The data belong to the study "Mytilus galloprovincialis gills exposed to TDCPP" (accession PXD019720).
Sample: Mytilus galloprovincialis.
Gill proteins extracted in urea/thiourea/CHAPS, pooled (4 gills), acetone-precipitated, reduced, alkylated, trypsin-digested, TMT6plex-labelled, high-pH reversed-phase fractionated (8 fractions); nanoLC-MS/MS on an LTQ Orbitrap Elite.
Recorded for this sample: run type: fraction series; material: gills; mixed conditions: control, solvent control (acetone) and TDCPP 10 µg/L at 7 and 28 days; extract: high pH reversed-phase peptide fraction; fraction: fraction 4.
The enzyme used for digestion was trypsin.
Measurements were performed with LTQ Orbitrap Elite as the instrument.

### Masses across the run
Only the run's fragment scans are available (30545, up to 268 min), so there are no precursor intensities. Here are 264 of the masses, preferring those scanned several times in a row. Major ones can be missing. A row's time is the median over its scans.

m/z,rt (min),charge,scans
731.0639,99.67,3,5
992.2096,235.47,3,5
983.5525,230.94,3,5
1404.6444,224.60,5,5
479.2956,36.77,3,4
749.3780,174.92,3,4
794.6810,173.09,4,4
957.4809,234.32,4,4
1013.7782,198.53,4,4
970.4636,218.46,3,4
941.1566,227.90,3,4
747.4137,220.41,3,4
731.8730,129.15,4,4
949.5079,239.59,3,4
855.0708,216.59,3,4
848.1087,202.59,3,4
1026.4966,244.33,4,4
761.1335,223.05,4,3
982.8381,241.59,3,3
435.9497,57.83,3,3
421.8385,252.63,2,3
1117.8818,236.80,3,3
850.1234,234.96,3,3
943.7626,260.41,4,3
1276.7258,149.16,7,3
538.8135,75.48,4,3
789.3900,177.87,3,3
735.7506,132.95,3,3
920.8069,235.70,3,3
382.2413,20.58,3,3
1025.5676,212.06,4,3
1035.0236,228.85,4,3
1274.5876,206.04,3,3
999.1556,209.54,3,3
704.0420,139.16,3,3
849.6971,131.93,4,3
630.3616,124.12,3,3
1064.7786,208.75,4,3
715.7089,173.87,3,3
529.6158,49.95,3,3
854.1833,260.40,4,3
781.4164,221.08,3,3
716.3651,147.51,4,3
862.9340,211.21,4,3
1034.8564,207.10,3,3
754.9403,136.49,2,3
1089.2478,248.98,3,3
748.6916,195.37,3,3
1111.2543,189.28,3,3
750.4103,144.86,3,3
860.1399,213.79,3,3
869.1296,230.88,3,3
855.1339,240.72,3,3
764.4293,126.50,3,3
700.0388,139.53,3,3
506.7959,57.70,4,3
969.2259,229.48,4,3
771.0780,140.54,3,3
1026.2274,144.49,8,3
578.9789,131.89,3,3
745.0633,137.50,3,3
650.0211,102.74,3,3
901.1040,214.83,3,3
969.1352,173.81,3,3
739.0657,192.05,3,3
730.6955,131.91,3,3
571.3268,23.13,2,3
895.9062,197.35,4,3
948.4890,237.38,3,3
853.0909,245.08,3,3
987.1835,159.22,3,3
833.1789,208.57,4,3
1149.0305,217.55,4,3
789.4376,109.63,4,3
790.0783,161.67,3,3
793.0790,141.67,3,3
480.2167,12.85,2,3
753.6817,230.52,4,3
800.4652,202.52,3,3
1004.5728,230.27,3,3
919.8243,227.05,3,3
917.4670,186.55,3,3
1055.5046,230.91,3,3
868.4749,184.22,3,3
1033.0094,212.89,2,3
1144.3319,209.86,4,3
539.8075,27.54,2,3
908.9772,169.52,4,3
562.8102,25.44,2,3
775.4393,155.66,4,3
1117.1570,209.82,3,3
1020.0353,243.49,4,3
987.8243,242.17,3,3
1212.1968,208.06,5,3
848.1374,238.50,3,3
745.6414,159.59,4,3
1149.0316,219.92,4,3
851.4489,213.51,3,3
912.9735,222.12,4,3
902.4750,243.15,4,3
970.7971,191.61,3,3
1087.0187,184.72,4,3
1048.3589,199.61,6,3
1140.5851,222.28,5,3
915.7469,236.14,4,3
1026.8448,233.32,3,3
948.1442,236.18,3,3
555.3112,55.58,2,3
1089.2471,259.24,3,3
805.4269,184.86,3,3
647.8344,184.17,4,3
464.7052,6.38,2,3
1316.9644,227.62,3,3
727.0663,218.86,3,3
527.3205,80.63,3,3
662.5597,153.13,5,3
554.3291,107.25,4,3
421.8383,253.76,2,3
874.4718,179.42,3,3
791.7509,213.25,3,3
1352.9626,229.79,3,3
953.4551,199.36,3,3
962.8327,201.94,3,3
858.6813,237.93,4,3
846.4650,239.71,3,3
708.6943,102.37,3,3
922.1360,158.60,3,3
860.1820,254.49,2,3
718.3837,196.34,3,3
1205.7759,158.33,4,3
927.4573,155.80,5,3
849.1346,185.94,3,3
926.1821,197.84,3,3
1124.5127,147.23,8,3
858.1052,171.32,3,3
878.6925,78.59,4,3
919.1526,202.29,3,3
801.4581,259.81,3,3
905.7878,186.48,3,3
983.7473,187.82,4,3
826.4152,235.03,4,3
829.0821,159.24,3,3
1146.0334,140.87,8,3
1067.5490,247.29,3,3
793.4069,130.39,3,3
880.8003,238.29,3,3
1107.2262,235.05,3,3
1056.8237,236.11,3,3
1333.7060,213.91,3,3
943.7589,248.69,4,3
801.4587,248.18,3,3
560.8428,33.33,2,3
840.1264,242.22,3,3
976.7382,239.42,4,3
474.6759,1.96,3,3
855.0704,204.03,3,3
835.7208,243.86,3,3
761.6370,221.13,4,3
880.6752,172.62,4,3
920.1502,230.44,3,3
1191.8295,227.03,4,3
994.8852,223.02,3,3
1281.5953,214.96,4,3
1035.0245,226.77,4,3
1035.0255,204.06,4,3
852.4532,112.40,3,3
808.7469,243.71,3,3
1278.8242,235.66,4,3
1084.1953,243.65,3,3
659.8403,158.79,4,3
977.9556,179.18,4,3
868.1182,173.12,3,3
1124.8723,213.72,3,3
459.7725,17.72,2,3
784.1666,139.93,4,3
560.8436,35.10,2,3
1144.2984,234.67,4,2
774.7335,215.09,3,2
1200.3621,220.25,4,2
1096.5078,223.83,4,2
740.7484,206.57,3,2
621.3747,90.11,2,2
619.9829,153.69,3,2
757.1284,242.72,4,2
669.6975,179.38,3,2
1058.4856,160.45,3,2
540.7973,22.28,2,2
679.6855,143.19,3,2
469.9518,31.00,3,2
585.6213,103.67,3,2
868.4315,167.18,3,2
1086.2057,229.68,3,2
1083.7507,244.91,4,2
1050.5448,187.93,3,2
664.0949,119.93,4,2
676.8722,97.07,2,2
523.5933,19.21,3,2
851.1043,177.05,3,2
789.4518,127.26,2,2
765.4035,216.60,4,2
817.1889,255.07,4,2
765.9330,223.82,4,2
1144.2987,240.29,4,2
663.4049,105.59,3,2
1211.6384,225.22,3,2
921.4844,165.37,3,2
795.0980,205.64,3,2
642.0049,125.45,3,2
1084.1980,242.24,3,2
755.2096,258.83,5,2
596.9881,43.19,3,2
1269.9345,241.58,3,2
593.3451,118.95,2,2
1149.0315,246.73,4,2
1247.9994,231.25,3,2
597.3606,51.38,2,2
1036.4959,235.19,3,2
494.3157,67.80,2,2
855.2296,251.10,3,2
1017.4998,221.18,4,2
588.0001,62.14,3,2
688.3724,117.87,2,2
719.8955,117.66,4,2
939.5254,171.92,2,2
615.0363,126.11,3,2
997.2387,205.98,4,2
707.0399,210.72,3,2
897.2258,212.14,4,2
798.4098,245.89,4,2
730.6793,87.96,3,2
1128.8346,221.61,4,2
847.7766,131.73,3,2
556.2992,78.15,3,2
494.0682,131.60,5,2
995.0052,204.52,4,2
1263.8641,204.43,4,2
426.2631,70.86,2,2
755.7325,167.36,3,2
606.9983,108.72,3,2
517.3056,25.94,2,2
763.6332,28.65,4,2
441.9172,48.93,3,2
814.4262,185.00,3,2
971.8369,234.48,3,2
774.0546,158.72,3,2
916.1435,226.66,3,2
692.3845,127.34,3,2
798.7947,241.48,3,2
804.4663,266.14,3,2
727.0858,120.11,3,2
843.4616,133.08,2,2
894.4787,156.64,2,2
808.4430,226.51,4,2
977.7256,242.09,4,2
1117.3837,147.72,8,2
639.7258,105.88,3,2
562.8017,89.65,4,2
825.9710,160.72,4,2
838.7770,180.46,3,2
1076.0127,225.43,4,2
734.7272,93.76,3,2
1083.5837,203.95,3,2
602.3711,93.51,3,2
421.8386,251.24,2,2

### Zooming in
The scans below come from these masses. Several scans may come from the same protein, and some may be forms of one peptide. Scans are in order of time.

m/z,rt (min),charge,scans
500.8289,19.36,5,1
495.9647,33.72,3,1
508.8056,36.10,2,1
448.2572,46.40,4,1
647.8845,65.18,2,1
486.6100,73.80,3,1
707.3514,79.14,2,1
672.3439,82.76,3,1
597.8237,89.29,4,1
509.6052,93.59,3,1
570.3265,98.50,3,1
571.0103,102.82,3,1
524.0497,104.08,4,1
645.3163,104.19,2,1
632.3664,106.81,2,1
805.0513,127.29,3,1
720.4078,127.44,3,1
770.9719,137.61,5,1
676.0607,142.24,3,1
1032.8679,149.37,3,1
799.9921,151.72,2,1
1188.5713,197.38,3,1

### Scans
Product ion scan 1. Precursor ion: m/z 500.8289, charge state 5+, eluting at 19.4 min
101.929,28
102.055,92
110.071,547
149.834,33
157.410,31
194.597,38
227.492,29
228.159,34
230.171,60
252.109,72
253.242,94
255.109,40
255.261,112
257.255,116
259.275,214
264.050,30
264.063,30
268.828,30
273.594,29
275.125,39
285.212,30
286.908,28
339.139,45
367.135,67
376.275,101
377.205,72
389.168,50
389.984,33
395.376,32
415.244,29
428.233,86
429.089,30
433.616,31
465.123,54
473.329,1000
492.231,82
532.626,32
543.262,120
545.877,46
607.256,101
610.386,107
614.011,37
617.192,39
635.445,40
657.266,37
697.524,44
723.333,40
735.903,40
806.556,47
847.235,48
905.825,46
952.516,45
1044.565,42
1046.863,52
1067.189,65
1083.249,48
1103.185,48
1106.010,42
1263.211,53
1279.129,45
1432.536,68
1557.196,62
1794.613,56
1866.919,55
Peaks accounted for: 376.275 -> y1 +K[TMT6plex], 473.329 -> y2 +P, 610.386 -> y3 +H, 268.828 -> y5(3+) +GH, 377.205 -> b1 +[TMT6plex]-M[Oxidation], 492.231 -> b2 +D, 607.256 -> b3 +D, 428.233 -> b2-64, 543.262 -> b3-64, 252.109 -> internal-GGH, 275.125 -> internal-HH, 367.135 -> internal-DGGH, 389.168 -> internal-GGHH, 102.055 -> E immonium, 110.071 -> H immonium, 230.171 -> intact tag
First choice: [TMT6plex]-M[Oxidation]DDEDDRNNSSDGGHHPK[TMT6plex], probability 90%

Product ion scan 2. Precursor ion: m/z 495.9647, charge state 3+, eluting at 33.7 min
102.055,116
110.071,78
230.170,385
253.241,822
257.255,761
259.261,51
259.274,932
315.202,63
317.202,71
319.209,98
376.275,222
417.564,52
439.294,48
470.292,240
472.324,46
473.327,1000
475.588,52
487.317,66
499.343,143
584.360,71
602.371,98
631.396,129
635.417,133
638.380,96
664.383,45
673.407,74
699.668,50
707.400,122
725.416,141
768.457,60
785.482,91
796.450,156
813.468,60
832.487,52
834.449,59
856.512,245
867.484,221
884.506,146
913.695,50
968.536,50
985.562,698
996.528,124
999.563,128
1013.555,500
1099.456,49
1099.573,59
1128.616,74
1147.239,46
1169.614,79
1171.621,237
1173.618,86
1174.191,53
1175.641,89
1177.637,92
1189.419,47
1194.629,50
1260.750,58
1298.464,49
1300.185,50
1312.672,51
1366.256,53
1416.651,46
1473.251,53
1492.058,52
Peaks accounted for: 376.275 -> y1 +K[TMT6plex], 473.327 -> y2 +P, 602.371 -> y3 +E, 673.407 -> y4 +A, 999.563 -> y8, 487.317 -> b2 +[TMT6plex]-TR, 813.468 -> b6, 884.506 -> b7 +A, 1013.555 -> b8 +E, 584.360 -> y3-18, 470.292 -> b2-17, 638.380 -> b4-17, 725.416 -> b5-17, 796.450 -> b6-17, 867.484 -> b7-17, 996.528 -> b8-17, 785.482 -> a6, 856.512 -> a7, 985.562 -> a8, 102.055 -> E immonium, 230.170 -> intact tag
First choice: [TMT6plex]-TRPASAAEPK[TMT6plex], probability 99%

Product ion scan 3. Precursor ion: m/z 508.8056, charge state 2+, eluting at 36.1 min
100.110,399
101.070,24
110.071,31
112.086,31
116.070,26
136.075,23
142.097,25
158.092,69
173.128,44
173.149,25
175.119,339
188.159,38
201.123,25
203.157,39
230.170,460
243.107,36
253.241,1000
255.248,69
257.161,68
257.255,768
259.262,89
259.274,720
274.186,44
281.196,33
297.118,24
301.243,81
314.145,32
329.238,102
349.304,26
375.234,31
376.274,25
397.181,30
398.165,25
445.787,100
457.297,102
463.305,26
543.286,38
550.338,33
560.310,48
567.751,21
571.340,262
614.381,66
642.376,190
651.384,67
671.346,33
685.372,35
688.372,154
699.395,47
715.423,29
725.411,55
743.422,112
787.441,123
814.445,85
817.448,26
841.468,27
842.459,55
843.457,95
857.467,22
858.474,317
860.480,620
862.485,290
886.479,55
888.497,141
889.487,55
Peaks accounted for: 175.119 -> y1 +R, 274.186 -> y2 +V, 375.234 -> y3 +T, 560.310 -> y5 +NA, 688.372 -> y6 +Q, 329.238 -> b1 +[TMT6plex]-V, 457.297 -> b2 +Q, 571.340 -> b3 +N, 642.376 -> b4 +A, 743.422 -> b5 +T, 158.092 -> y1-17, 257.161 -> y2-17, 543.286 -> y5-17, 671.346 -> y6-17, 725.411 -> b5-18, 301.243 -> a1, 614.381 -> a4, 715.423 -> a5, 314.145 -> internal-QNA, 101.070 -> Q immonium, 112.086 -> R-17 immonium, 230.170 -> intact tag
First choice: [TMT6plex]-VQNATVR, probability 99%

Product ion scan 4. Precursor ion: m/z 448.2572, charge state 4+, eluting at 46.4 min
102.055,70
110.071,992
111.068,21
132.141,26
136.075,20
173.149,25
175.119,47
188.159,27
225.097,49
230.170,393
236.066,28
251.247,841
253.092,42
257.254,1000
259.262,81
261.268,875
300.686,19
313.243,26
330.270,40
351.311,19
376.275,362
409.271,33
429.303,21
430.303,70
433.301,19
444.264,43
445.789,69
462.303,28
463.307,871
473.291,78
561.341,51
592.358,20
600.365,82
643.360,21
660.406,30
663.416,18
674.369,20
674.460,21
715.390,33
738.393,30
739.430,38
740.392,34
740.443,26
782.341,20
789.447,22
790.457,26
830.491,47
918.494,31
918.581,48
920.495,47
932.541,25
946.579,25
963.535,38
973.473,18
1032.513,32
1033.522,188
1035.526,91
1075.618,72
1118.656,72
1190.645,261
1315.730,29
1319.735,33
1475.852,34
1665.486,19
Peaks accounted for: 376.275 -> y1 +K[TMT6plex], 463.307 -> y2 +S, 600.365 -> y3 +H, 300.686 -> y3(2+), 715.390 -> y4 +D, 973.473 -> y6 +EE, 409.271 -> b3(2+) +[TMT6plex]-K[TMT6plex]MV, 946.579 -> b4 +E, 1075.618 -> b5 +E, 1190.645 -> b6 +D, 918.581 -> a4, 102.055 -> E immonium, 110.071 -> H immonium, 230.170 -> intact tag
First choice: [TMT6plex]-K[TMT6plex]MVEEDHSK[TMT6plex], probability 99%

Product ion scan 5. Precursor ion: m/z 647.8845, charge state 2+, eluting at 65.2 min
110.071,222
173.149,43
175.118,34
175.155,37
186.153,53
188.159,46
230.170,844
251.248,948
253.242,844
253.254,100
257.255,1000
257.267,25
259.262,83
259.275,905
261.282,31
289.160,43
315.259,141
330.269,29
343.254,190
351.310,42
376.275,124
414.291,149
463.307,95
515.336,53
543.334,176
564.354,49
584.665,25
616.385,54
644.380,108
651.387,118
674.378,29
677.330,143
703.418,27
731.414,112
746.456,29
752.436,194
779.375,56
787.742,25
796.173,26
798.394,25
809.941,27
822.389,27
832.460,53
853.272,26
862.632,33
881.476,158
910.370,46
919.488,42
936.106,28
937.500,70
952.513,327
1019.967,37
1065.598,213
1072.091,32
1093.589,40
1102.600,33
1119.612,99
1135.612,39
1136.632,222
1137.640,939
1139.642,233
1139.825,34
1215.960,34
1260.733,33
Peaks accounted for: 376.275 -> y1 +K[TMT6plex], 463.307 -> y2 +S, 564.354 -> y3 +T, 651.387 -> y4 +S, 752.436 -> y5 +T, 881.476 -> y6 +E, 952.513 -> y7 +A, 343.254 -> b1 +[TMT6plex]-L, 414.291 -> b2 +A, 543.334 -> b3 +E, 644.380 -> b4 +T, 731.414 -> b5 +S, 832.460 -> b6 +T, 919.488 -> b7 +S, 315.259 -> a1, 515.336 -> a3, 616.385 -> a4, 703.418 -> a5, 230.170 -> intact tag
First choice: [TMT6plex]-LAETSTSK[TMT6plex], probability 99%

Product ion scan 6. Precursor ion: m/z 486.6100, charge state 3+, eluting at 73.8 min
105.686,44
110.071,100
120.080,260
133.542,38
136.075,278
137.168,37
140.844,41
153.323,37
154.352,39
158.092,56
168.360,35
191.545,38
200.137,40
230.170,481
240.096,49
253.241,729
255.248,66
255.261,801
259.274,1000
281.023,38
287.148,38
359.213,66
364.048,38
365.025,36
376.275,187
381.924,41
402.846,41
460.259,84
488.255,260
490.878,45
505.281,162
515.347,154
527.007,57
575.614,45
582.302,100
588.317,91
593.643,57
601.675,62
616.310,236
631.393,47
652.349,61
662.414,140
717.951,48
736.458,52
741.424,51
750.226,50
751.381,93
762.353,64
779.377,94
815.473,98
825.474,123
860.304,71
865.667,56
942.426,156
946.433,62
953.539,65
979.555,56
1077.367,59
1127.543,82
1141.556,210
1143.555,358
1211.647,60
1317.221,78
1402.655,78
Peaks accounted for: 376.275 -> y1 +K[TMT6plex], 359.213 -> b1 +[TMT6plex]-E, 488.255 -> b2 +E, 616.310 -> b3 +Q, 779.377 -> b4 +Y, 515.347 -> y2-17, 662.414 -> y3-17, 825.474 -> y4-17, 953.539 -> y5-17, 762.353 -> b4-17, 460.259 -> a2, 588.317 -> a3, 751.381 -> a4, 120.080 -> F immonium, 136.075 -> Y immonium, 230.170 -> intact tag
First choice: [TMT6plex]-EEQYFRK[TMT6plex], probability 70% or something unlisted, probability 30%

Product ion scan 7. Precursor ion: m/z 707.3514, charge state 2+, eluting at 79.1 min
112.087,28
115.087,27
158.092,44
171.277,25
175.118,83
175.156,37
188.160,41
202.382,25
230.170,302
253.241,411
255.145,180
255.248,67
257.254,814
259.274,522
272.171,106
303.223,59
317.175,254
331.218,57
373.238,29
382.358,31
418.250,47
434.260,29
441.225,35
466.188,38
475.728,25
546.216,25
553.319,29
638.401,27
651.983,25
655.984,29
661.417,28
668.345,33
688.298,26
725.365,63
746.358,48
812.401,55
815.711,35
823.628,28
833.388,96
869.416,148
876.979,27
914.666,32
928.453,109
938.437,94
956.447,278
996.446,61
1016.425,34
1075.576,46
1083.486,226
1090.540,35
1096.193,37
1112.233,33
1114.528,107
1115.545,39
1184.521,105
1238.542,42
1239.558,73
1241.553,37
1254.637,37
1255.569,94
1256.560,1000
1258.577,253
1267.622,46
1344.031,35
Peaks accounted for: 175.118 -> y1 +R, 272.171 -> y2 +P, 746.358 -> y7, 833.388 -> y8 +S, 996.446 -> y9 +Y, 1083.486 -> y10 +S, 331.218 -> b1 +[TMT6plex]-T, 418.250 -> b2 +S, 668.345 -> b4 +YS, 725.365 -> b5 +G, 812.401 -> b6 +S, 869.416 -> b7 +G, 956.447 -> b8 +S, 158.092 -> y1-17, 255.145 -> y2-17, 441.225 -> y3-17, 938.437 -> b8-18, 303.223 -> a1, 553.319 -> a3, 928.453 -> a8, 112.087 -> R-17 immonium, 230.170 -> intact tag
First choice: [TMT6plex]-TSYSGSGSWPR, probability 99%

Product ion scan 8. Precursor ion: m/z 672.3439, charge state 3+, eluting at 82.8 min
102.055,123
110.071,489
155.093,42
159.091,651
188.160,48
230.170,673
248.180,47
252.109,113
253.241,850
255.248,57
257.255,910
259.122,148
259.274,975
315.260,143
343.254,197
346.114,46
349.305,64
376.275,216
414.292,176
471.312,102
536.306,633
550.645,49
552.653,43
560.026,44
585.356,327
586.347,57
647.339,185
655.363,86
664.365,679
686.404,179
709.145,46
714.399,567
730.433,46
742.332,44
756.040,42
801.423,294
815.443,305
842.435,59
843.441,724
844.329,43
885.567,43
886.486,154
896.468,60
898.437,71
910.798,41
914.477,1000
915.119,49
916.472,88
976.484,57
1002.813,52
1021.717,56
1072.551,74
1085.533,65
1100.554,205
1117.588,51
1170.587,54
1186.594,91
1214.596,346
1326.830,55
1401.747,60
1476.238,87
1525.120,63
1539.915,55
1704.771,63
Peaks accounted for: 376.275 -> y1 +K[TMT6plex], 536.306 -> y2 +C[Carbamidomethyl], 664.365 -> y3 +Q, 801.423 -> y4 +H, 343.254 -> b1 +[TMT6plex]-L, 414.292 -> b2 +A, 471.312 -> b3 +G, 585.356 -> b4 +N, 714.399 -> b5 +E, 843.441 -> b6 +E, 914.477 -> b7 +A, 1100.554 -> b8 +W, 1214.596 -> b9 +N, 647.339 -> y3-17, 898.437 -> y5-17, 896.468 -> b7-18, 315.260 -> a1, 686.404 -> a5, 815.443 -> a6, 886.486 -> a7, 252.109 -> internal-NH, 102.055 -> E immonium, 110.071 -> H immonium, 159.091 -> W immonium, 230.170 -> intact tag
First choice: [TMT6plex]-LAGNEEAWNHQC[Carbamidomethyl]K[TMT6plex], probability 99%

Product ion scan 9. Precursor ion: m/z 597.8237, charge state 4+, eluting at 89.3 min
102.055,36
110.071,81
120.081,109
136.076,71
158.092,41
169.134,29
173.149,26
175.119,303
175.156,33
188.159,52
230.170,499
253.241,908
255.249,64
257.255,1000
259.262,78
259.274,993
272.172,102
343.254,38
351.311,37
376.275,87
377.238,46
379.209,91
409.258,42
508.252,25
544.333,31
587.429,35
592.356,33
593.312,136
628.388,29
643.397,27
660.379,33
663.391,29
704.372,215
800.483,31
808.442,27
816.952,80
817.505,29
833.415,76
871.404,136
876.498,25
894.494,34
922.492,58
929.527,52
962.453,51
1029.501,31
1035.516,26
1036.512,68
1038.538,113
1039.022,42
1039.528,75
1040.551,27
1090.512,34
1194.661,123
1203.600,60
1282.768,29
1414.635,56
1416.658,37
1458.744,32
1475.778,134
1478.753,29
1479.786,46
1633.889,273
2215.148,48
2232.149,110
Peaks accounted for: 175.119 -> y1 +R, 817.505 -> y5, 409.258 -> y5(2+), 816.952 -> y10(2+), 377.238 -> b1 +[TMT6plex]-F, 593.312 -> b3 +TD, 871.404 -> b5 +YD, 158.092 -> y1-17, 800.483 -> y5-17, 808.442 -> y10-17(2+), 120.081 -> F immonium, 136.076 -> Y immonium, 230.170 -> intact tag
First choice: [TMT6plex]-FTDYDK[TMT6plex]NNDGK[TMT6plex]LDR, probability 90%

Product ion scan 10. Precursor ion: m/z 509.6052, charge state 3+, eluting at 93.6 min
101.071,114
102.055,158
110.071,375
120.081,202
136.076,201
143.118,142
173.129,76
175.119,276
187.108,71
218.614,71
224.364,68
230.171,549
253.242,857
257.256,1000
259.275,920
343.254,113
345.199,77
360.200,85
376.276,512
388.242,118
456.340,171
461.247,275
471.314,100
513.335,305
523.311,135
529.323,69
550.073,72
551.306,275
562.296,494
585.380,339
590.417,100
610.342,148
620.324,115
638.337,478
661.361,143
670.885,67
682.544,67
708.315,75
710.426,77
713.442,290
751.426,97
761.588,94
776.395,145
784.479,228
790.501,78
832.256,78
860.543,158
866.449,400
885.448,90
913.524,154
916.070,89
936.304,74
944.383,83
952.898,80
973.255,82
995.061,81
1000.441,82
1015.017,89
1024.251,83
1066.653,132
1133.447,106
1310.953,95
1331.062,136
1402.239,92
Peaks accounted for: 175.119 -> y1 +R, 360.200 -> y3 +GQ, 461.247 -> y4 +T, 562.296 -> y5 +T, 661.361 -> y6 +V, 776.395 -> y7 +D, 388.242 -> b2 +[TMT6plex]-TG, 551.306 -> b3 +Y, 638.337 -> b4 +S, 751.426 -> b5 +L, 866.449 -> b6 +D, 620.324 -> b4-18, 523.311 -> a3, 610.342 -> a4, 101.071 -> Q immonium, 136.076 -> Y immonium, 230.171 -> intact tag
First choice: [TMT6plex]-TGYSLDVTTGQR, probability 99%

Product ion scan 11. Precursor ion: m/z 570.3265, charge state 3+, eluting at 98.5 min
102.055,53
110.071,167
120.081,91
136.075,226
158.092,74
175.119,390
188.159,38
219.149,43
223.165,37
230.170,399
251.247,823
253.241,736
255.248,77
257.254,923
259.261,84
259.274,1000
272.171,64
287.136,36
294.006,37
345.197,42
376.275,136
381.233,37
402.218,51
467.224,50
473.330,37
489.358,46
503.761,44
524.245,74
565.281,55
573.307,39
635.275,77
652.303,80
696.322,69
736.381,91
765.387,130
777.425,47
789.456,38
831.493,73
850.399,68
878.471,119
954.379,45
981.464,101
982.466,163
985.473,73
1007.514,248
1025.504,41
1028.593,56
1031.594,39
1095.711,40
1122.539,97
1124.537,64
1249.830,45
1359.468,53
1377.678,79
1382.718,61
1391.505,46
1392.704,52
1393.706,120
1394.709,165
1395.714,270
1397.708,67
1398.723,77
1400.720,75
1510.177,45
Peaks accounted for: 175.119 -> y1 +R, 467.224 -> y3 +YE, 524.245 -> y4 +G, 652.303 -> y5 +Q, 765.387 -> y6 +L, 878.471 -> y7 +L, 1007.514 -> y8 +E, 1122.539 -> y9 +D, 831.493 -> b3 +[TMT6plex]-K[TMT6plex]DE, 158.092 -> y1-17, 287.136 -> y2-17, 635.275 -> y5-17, 102.055 -> E immonium, 136.075 -> Y immonium, 230.170 -> intact tag
First choice: [TMT6plex]-K[TMT6plex]DELLQGYER, probability 99%

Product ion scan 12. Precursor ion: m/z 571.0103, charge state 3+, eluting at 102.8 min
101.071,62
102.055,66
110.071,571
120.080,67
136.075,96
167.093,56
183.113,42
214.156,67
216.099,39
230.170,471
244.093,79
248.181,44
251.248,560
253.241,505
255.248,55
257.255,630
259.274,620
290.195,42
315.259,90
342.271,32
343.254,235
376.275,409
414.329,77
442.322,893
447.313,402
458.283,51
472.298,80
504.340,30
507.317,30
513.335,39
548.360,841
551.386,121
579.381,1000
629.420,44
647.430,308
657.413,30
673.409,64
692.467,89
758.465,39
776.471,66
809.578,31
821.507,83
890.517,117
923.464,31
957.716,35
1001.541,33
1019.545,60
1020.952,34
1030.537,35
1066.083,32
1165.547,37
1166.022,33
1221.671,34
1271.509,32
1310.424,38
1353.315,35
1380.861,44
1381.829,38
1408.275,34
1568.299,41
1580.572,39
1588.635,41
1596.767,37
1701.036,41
Peaks accounted for: 376.275 -> y1 +K[TMT6plex], 447.313 -> y2 +A, 548.360 -> y3 +T, 647.430 -> y4 +V, 776.471 -> y5 +E, 890.517 -> y6 +N, 343.254 -> b1 +[TMT6plex]-I, 442.322 -> b2 +V, 579.381 -> b3 +H, 290.195 -> b3(2+), 692.467 -> b4 +L, 821.507 -> b5 +E, 629.420 -> y4-18, 758.465 -> y5-18, 1001.541 -> y7-18, 315.259 -> a1, 414.329 -> a2, 551.386 -> a3, 216.099 -> internal-EN-28, 244.093 -> internal-EN, 102.055 -> E immonium, 110.071 -> H immonium, 230.170 -> intact tag
First choice: [TMT6plex]-IVHLENEVTAK[TMT6plex], probability 99%

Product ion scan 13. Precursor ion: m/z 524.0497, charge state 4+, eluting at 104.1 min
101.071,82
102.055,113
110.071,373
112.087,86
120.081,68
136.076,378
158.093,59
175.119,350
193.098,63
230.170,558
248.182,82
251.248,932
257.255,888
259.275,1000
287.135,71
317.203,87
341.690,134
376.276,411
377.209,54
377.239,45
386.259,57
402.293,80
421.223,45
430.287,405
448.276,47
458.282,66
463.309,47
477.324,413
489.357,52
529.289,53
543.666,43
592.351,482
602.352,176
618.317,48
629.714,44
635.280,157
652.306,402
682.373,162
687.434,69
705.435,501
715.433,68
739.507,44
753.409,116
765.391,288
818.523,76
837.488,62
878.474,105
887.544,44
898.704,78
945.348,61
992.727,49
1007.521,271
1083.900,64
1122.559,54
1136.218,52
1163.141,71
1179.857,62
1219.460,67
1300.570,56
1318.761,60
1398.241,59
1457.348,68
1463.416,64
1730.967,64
Compared with scan 11, this peptide measures about 384.21 Da heavier. Recurring here: that scan's y1, y5, y6, y7 and y8.
Peaks accounted for: 175.119 -> y1 +R, 652.306 -> y5, 765.391 -> y6 +L, 878.474 -> y7 +L, 1007.521 -> y8 +E, 458.282 -> b2 +[TMT6plex]-ID, 158.093 -> y1-17, 287.135 -> y2-17, 635.280 -> y5-17, 477.324 -> b4-18(2+), 430.287 -> a2, 101.071 -> Q immonium, 102.055 -> E immonium, 112.087 -> R-17 immonium, 136.076 -> Y immonium, 230.170 -> intact tag
First choice: [TMT6plex]-IDRK[TMT6plex]DELLQGYER, probability 99%

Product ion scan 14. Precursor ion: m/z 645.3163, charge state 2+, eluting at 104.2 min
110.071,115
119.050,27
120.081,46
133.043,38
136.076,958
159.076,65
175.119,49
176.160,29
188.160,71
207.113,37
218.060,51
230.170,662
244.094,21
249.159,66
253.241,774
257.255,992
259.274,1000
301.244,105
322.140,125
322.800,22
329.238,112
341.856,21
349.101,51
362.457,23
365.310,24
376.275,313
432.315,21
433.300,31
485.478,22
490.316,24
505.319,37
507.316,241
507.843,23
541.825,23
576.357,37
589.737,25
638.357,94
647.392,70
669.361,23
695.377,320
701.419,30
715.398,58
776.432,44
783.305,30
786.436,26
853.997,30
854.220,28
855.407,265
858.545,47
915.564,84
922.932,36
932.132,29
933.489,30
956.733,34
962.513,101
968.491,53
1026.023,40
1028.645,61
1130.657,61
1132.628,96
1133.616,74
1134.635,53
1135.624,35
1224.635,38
Peaks accounted for: 376.275 -> y1 +K[TMT6plex], 507.316 -> y2 +M, 638.357 -> y3 +M, 695.377 -> y4 +G, 855.407 -> y5 +C[Carbamidomethyl], 968.491 -> y6 +L, 159.076 -> b2 +SA, 322.140 -> b3 +Y, 349.101 -> internal-C[Carbamidomethyl]GM, 133.043 -> C(cam) immonium, 136.076 -> Y immonium, 230.170 -> intact tag
First choice: SAYLC[Carbamidomethyl]GMMK[TMT6plex], probability 99%

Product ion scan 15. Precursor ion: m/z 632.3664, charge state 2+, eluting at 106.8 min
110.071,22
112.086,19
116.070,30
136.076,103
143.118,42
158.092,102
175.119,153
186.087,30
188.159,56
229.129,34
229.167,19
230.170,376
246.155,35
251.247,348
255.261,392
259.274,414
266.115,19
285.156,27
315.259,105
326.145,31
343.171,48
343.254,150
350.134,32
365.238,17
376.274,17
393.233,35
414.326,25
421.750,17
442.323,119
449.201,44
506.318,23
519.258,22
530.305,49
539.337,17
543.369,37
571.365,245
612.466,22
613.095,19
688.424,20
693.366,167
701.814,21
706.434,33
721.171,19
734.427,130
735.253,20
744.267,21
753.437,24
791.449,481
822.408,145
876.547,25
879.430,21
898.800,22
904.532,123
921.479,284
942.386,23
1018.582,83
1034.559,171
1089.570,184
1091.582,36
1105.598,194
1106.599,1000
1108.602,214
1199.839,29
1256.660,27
Peaks accounted for: 175.119 -> y1 +R, 246.155 -> y2 +A, 530.305 -> y5 +GIN, 693.366 -> y6 +Y, 822.408 -> y7 +E, 921.479 -> y8 +V, 343.254 -> b1 +[TMT6plex]-L, 442.323 -> b2 +V, 571.365 -> b3 +E, 734.427 -> b4 +Y, 791.449 -> b5 +G, 904.532 -> b6 +I, 1018.582 -> b7 +N, 158.092 -> y1-17, 229.129 -> y2-17, 343.171 -> y3-17, 315.259 -> a1, 414.326 -> a2, 543.369 -> a3, 706.434 -> a4, 285.156 -> internal-GIN, 350.134 -> internal-EYG, 449.201 -> internal-VEYG, 112.086 -> R-17 immonium, 136.076 -> Y immonium, 230.170 -> intact tag
First choice: [TMT6plex]-LVEYGINAR, probability 99%

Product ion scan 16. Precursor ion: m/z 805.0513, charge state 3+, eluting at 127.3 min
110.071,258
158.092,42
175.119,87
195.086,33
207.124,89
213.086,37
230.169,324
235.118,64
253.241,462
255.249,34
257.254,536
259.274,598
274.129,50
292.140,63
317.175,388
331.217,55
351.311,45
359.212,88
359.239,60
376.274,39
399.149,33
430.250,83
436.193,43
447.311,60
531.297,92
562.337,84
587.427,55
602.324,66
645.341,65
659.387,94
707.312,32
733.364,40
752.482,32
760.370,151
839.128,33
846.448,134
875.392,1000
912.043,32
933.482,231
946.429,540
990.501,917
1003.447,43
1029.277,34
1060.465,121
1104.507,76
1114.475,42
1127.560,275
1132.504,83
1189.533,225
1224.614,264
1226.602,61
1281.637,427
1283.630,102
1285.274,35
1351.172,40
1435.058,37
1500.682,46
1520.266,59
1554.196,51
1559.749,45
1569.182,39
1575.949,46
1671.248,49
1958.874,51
Peaks accounted for: 175.119 -> y1 +R, 359.239 -> y3 +IA, 602.324 -> y5 +NE, 733.364 -> y6 +M, 846.448 -> y7 +L, 933.482 -> y8 +S, 990.501 -> y9 +G, 1127.560 -> y10 +H, 1224.614 -> y11 +P, 1281.637 -> y12 +G, 359.212 -> b1 +[TMT6plex]-E, 430.250 -> b2 +A, 531.297 -> b3 +T, 645.341 -> b4 +N, 760.370 -> b5 +D, 875.392 -> b6 +D, 946.429 -> b7 +A, 1132.504 -> b8 +W, 1189.533 -> b9 +G, 158.092 -> y1-17, 331.217 -> a1, 195.086 -> internal-HG, 207.124 -> internal-PH-28, 235.118 -> internal-PH, 292.140 -> internal-GPH, 110.071 -> H immonium, 230.169 -> intact tag
First choice: [TMT6plex]-EATNDDAWGPHGSLMNEIAR, probability 99%

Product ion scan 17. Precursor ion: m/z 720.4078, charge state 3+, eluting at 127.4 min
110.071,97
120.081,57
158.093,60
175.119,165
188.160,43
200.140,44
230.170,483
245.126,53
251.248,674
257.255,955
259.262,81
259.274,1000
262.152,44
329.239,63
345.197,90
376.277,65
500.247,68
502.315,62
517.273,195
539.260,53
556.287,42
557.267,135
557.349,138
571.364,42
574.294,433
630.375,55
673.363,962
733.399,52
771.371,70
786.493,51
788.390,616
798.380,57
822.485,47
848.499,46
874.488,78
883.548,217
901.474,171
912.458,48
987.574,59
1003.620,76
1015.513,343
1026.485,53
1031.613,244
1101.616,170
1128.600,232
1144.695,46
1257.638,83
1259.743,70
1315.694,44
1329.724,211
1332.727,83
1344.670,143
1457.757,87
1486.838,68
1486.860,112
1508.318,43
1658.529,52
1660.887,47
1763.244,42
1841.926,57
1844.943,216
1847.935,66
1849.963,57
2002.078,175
Peaks accounted for: 175.119 -> y1 +R, 262.152 -> y2 +S, 517.273 -> y5 +PSA, 574.294 -> y6 +G, 673.363 -> y7 +V, 788.390 -> y8 +D, 901.474 -> y9 +I, 1015.513 -> y10 +N, 1128.600 -> y11 +L, 1257.638 -> y12 +E, 1344.670 -> y13 +S, 1457.757 -> y14 +L, 345.197 -> b1 +[TMT6plex]-D, 1031.613 -> b5, 1144.695 -> b6 +L, 1486.860 -> b9 +NID, 158.093 -> y1-17, 245.126 -> y2-17, 500.247 -> y5-17, 556.287 -> y6-18, 557.267 -> y6-17, 1003.620 -> a5, 230.170 -> intact tag
First choice: [TMT6plex]-DK[TMT6plex]LSELNIDVGPSASR, probability 99%

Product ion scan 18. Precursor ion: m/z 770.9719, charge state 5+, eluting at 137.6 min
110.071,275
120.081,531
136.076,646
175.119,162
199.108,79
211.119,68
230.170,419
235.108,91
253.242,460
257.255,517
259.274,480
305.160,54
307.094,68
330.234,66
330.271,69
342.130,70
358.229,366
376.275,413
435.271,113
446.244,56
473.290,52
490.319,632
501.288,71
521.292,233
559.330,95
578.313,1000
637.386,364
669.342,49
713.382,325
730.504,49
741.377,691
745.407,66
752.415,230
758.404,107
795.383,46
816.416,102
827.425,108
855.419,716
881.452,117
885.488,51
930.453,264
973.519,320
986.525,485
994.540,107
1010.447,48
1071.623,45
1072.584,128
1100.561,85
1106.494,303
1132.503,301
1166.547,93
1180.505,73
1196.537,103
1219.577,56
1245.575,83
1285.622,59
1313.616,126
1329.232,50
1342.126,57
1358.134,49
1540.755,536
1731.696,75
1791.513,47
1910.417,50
Peaks accounted for: 376.275 -> y1 +K[TMT6plex], 490.319 -> y2 +N, 637.386 -> y3 +F, 752.415 -> y4 +D, 881.452 -> y5 +E, 994.540 -> y6 +L, 358.229 -> b1 +[TMT6plex]-Q, 521.292 -> b2 +Y, 578.313 -> b3 +G, 741.377 -> b4 +Y, 855.419 -> b5 +N, 1196.537 -> b8 +PED, 473.290 -> y2-17, 330.234 -> a1, 713.382 -> a4, 827.425 -> a5, 342.130 -> internal-PED, 110.071 -> H immonium, 120.081 -> F immonium, 136.076 -> Y immonium, 230.170 -> intact tag
First choice: [TMT6plex]-QYGYNPEDMEDFK[TMT6plex]HRDQEDLEDFNK[TMT6plex] as its M+1 isotope, probability 99%

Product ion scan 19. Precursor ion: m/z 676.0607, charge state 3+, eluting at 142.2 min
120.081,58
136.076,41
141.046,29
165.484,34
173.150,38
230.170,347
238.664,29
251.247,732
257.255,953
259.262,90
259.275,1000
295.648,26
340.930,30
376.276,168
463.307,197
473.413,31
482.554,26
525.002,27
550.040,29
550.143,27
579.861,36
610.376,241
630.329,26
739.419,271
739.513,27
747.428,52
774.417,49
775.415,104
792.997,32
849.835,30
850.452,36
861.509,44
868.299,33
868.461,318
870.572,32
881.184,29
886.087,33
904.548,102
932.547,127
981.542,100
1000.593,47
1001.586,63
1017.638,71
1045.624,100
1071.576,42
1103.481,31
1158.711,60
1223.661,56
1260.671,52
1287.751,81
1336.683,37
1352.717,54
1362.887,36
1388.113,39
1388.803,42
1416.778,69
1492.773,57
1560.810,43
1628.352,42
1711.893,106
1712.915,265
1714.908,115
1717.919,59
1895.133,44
Peaks accounted for: 376.276 -> y1 +K[TMT6plex], 463.307 -> y2 +S, 610.376 -> y3 +F, 739.419 -> y4 +E, 868.461 -> y5 +E, 981.542 -> y6 +L, 1223.661 -> y8 +EI, 1352.717 -> y9 +E, 932.547 -> b4, 1045.624 -> b5 +I, 1158.711 -> b6 +L, 579.861 -> b6(2+), 1287.751 -> b7 +E, 1416.778 -> b8 +E, 850.452 -> y5-18, 904.548 -> a4, 1017.638 -> a5, 1388.803 -> a8, 120.081 -> F immonium, 230.170 -> intact tag
First choice: [TMT6plex]-SK[TMT6plex]EEILEEFSK[TMT6plex], probability 99%

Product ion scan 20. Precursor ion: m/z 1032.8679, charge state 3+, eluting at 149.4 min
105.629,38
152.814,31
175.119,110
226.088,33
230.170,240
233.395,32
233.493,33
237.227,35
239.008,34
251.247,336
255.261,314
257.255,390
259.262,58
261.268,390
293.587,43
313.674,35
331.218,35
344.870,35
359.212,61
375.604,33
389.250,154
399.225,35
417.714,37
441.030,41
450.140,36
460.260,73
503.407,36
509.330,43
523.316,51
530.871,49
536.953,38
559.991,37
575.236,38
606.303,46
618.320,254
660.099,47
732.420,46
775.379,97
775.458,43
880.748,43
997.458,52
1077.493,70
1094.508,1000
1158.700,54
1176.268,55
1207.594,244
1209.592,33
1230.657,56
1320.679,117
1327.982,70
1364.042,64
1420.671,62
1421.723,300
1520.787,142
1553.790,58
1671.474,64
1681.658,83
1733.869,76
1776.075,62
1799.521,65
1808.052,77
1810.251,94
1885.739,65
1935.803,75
Peaks accounted for: 175.119 -> y1 +R, 389.250 -> y3 +TL, 618.320 -> y5 +ND, 997.458 -> y8 +TYD, 1094.508 -> y9 +P, 1207.594 -> y10 +I, 1320.679 -> y11 +L, 1421.723 -> y12 +T, 1520.787 -> y13 +V, 359.212 -> b1 +[TMT6plex]-E, 460.260 -> b2 +T, 775.379 -> b4 +WE, 1077.493 -> y9-17, 331.218 -> a1, 230.170 -> intact tag
First choice: [TMT6plex]-ETWENK[TMT6plex]NSEVTLIPTYDNDTLR, probability 99%

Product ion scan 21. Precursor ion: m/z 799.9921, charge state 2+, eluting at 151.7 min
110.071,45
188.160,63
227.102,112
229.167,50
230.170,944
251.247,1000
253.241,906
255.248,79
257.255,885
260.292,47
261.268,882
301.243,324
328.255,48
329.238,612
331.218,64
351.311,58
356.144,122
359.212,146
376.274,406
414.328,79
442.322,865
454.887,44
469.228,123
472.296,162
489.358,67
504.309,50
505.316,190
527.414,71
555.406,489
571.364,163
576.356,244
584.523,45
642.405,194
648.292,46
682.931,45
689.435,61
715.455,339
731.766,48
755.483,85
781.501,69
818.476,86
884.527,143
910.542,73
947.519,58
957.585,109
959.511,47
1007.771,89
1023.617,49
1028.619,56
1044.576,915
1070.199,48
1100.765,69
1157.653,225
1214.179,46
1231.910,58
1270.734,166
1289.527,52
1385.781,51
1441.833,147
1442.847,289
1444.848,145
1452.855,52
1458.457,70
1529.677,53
Peaks accounted for: 376.274 -> y1 +K[TMT6plex], 505.316 -> y2 +E, 576.356 -> y3 +A, 689.435 -> y4 +I, 818.476 -> y5 +E, 947.519 -> y6 +E, 1044.576 -> y7 +P, 1157.653 -> y8 +L, 1270.734 -> y9 +L, 329.238 -> b1 +[TMT6plex]-V, 442.322 -> b2 +L, 555.406 -> b3 +L, 781.501 -> b5 +PE, 910.542 -> b6 +E, 1023.617 -> b7 +I, 301.243 -> a1, 414.328 -> a2, 527.414 -> a3, 356.144 -> internal-PEE, 469.228 -> internal-LPEE, 230.170 -> intact tag
First choice: [TMT6plex]-VLLPEEIAEK[TMT6plex], probability 99%

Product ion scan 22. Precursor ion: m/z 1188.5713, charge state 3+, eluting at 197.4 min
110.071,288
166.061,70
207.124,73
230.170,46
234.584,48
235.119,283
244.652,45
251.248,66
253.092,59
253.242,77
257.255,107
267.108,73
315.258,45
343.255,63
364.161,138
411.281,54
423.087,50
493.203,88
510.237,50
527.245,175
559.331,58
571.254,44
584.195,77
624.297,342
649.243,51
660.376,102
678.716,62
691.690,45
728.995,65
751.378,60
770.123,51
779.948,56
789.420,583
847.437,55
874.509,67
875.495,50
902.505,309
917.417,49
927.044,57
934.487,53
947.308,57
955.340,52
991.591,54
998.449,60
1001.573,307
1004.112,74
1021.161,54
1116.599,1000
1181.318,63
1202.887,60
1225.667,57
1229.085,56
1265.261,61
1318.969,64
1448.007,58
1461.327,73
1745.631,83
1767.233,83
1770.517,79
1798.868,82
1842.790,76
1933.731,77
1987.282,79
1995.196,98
Peaks accounted for: 527.245 -> y4, 624.297 -> y5 +P, 343.255 -> b1 +[TMT6plex]-L, 559.331 -> b3 +SE, 660.376 -> b4 +T, 789.420 -> b5 +E, 902.505 -> b6 +I, 1001.573 -> b7 +V, 1116.599 -> b8 +D, 315.258 -> a1, 874.509 -> a6, 207.124 -> internal-PH-28, 235.119 -> internal-PH, 253.092 -> internal-DH, 267.108 -> internal-HE, 364.161 -> internal-PHE, 493.203 -> internal-PHEE, 110.071 -> H immonium, 230.170 -> intact tag
First choice: [TMT6plex]-LSETEIVDHSEDFVGSQATNYGAFLPHEEL, probability 90%

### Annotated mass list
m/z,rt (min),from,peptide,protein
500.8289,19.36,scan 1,[TMT6plex]-M[Oxidation]DDEDDRNNSSDGGHHPK[TMT6plex],Apextrin C-terminal domain-containing protein (A0A3L5TSM3)
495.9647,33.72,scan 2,[TMT6plex]-TRPASAAEPK[TMT6plex],Microtubule-associated protein 1 (A0A8B6FCP0)
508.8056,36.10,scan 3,[TMT6plex]-VQNATVR,FHA domain-containing protein (A0A8B6FS94)
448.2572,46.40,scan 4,[TMT6plex]-K[TMT6plex]MVEEDHSK[TMT6plex],Reticulocalbin-3 (A0A8B6F3J1)
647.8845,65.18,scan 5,[TMT6plex]-LAETSTSK[TMT6plex],FHA domain-containing protein (A0A8B6FS94)
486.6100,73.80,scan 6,[TMT6plex]-EEQYFRK[TMT6plex] (uncertain),"ATP synthase F1 subunit epsilon (A0A8B6FYK5), if the peptide is right"
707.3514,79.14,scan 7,[TMT6plex]-TSYSGSGSWPR,Apextrin C-terminal domain-containing protein (A0A3L5TSM3)
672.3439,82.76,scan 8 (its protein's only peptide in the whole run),[TMT6plex]-LAGNEEAWNHQC[Carbamidomethyl]K[TMT6plex],DUF4795 domain-containing protein (A0A8B6G5Q9) (rests on one peptide)
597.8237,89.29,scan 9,[TMT6plex]-FTDYDK[TMT6plex]NNDGK[TMT6plex]LDR,Reticulocalbin-3 (A0A8B6F3J1)
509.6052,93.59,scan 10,[TMT6plex]-TGYSLDVTTGQR,Heterogeneous nuclear ribonucleoprotein R (A0A8B6EPK5)
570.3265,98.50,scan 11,[TMT6plex]-K[TMT6plex]DELLQGYER,FHA domain-containing protein (A0A8B6FS94)
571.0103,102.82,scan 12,[TMT6plex]-IVHLENEVTAK[TMT6plex],FHA domain-containing protein (A0A8B6FS94)
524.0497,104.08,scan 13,[TMT6plex]-IDRK[TMT6plex]DELLQGYER,FHA domain-containing protein (A0A8B6FS94)
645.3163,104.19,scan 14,SAYLC[Carbamidomethyl]GMMK[TMT6plex],Heterogeneous nuclear ribonucleoprotein R (A0A8B6EPK5)
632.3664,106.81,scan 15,[TMT6plex]-LVEYGINAR,Heterogeneous nuclear ribonucleoprotein R (A0A8B6EPK5)
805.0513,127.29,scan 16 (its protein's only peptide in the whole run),[TMT6plex]-EATNDDAWGPHGSLMNEIAR,ENTH domain-containing protein (A0A8B6GQZ1) (rests on one peptide)
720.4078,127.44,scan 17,[TMT6plex]-DK[TMT6plex]LSELNIDVGPSASR,Microtubule-associated protein 1 (A0A8B6FCP0)
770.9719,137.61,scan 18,[TMT6plex]-QYGYNPEDMEDFK[TMT6plex]HRDQEDLEDFNK[TMT6plex] as its M+1 isotope,Reticulocalbin-3 (A0A8B6F3J1)
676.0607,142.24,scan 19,[TMT6plex]-SK[TMT6plex]EEILEEFSK[TMT6plex],Heterogeneous nuclear ribonucleoprotein R (A0A8B6EPK5)
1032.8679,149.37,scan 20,[TMT6plex]-ETWENK[TMT6plex]NSEVTLIPTYDNDTLR,Microtubule-associated protein 1 (A0A8B6FCP0)
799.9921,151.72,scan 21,[TMT6plex]-VLLPEEIAEK[TMT6plex],FHA domain-containing protein (A0A8B6FS94)
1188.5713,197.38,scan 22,[TMT6plex]-LSETEIVDHSEDFVGSQATNYGAFLPHEEL,Reticulocalbin-3 (A0A8B6F3J1)

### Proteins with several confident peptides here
- Scans 1 and 7: 2 peptides of Apextrin C-terminal domain-containing protein (AM593_08842, A0A3L5TSM3). These scans cover residues 79-89 and 184-201 of its 214 residues.
- Scans 2, 17 and 20: 3 peptides of Microtubule-associated protein 1 (MGAL_10B001951, A0A8B6FCP0). These scans cover residues 1373-1382, 1466-1487 and 1495-1510 of its 1529 residues.
- Scans 3, 5, 11, 12, 13 and 21: 6 peptides of FHA domain-containing protein (MGAL_10B009428, A0A8B6FS94). These scans cover residues 70-76, 306-316, 341-350, 570-577 and 1233-1245 of its 1391 residues.
- Scans 4, 9, 18 and 22: 4 peptides of Reticulocalbin-3 (MGAL_10B027368, A0A8B6F3J1). These scans cover residues 135-159, 162-170, 243-256 and 290-319 of its 319 residues.
- Scans 10, 14, 15 and 19: 4 peptides of Heterogeneous nuclear ribonucleoprotein R (MGAL_10B033442, A0A8B6EPK5). These scans cover residues 27-35, 89-97, 127-138 and 250-260 of its 605 residues.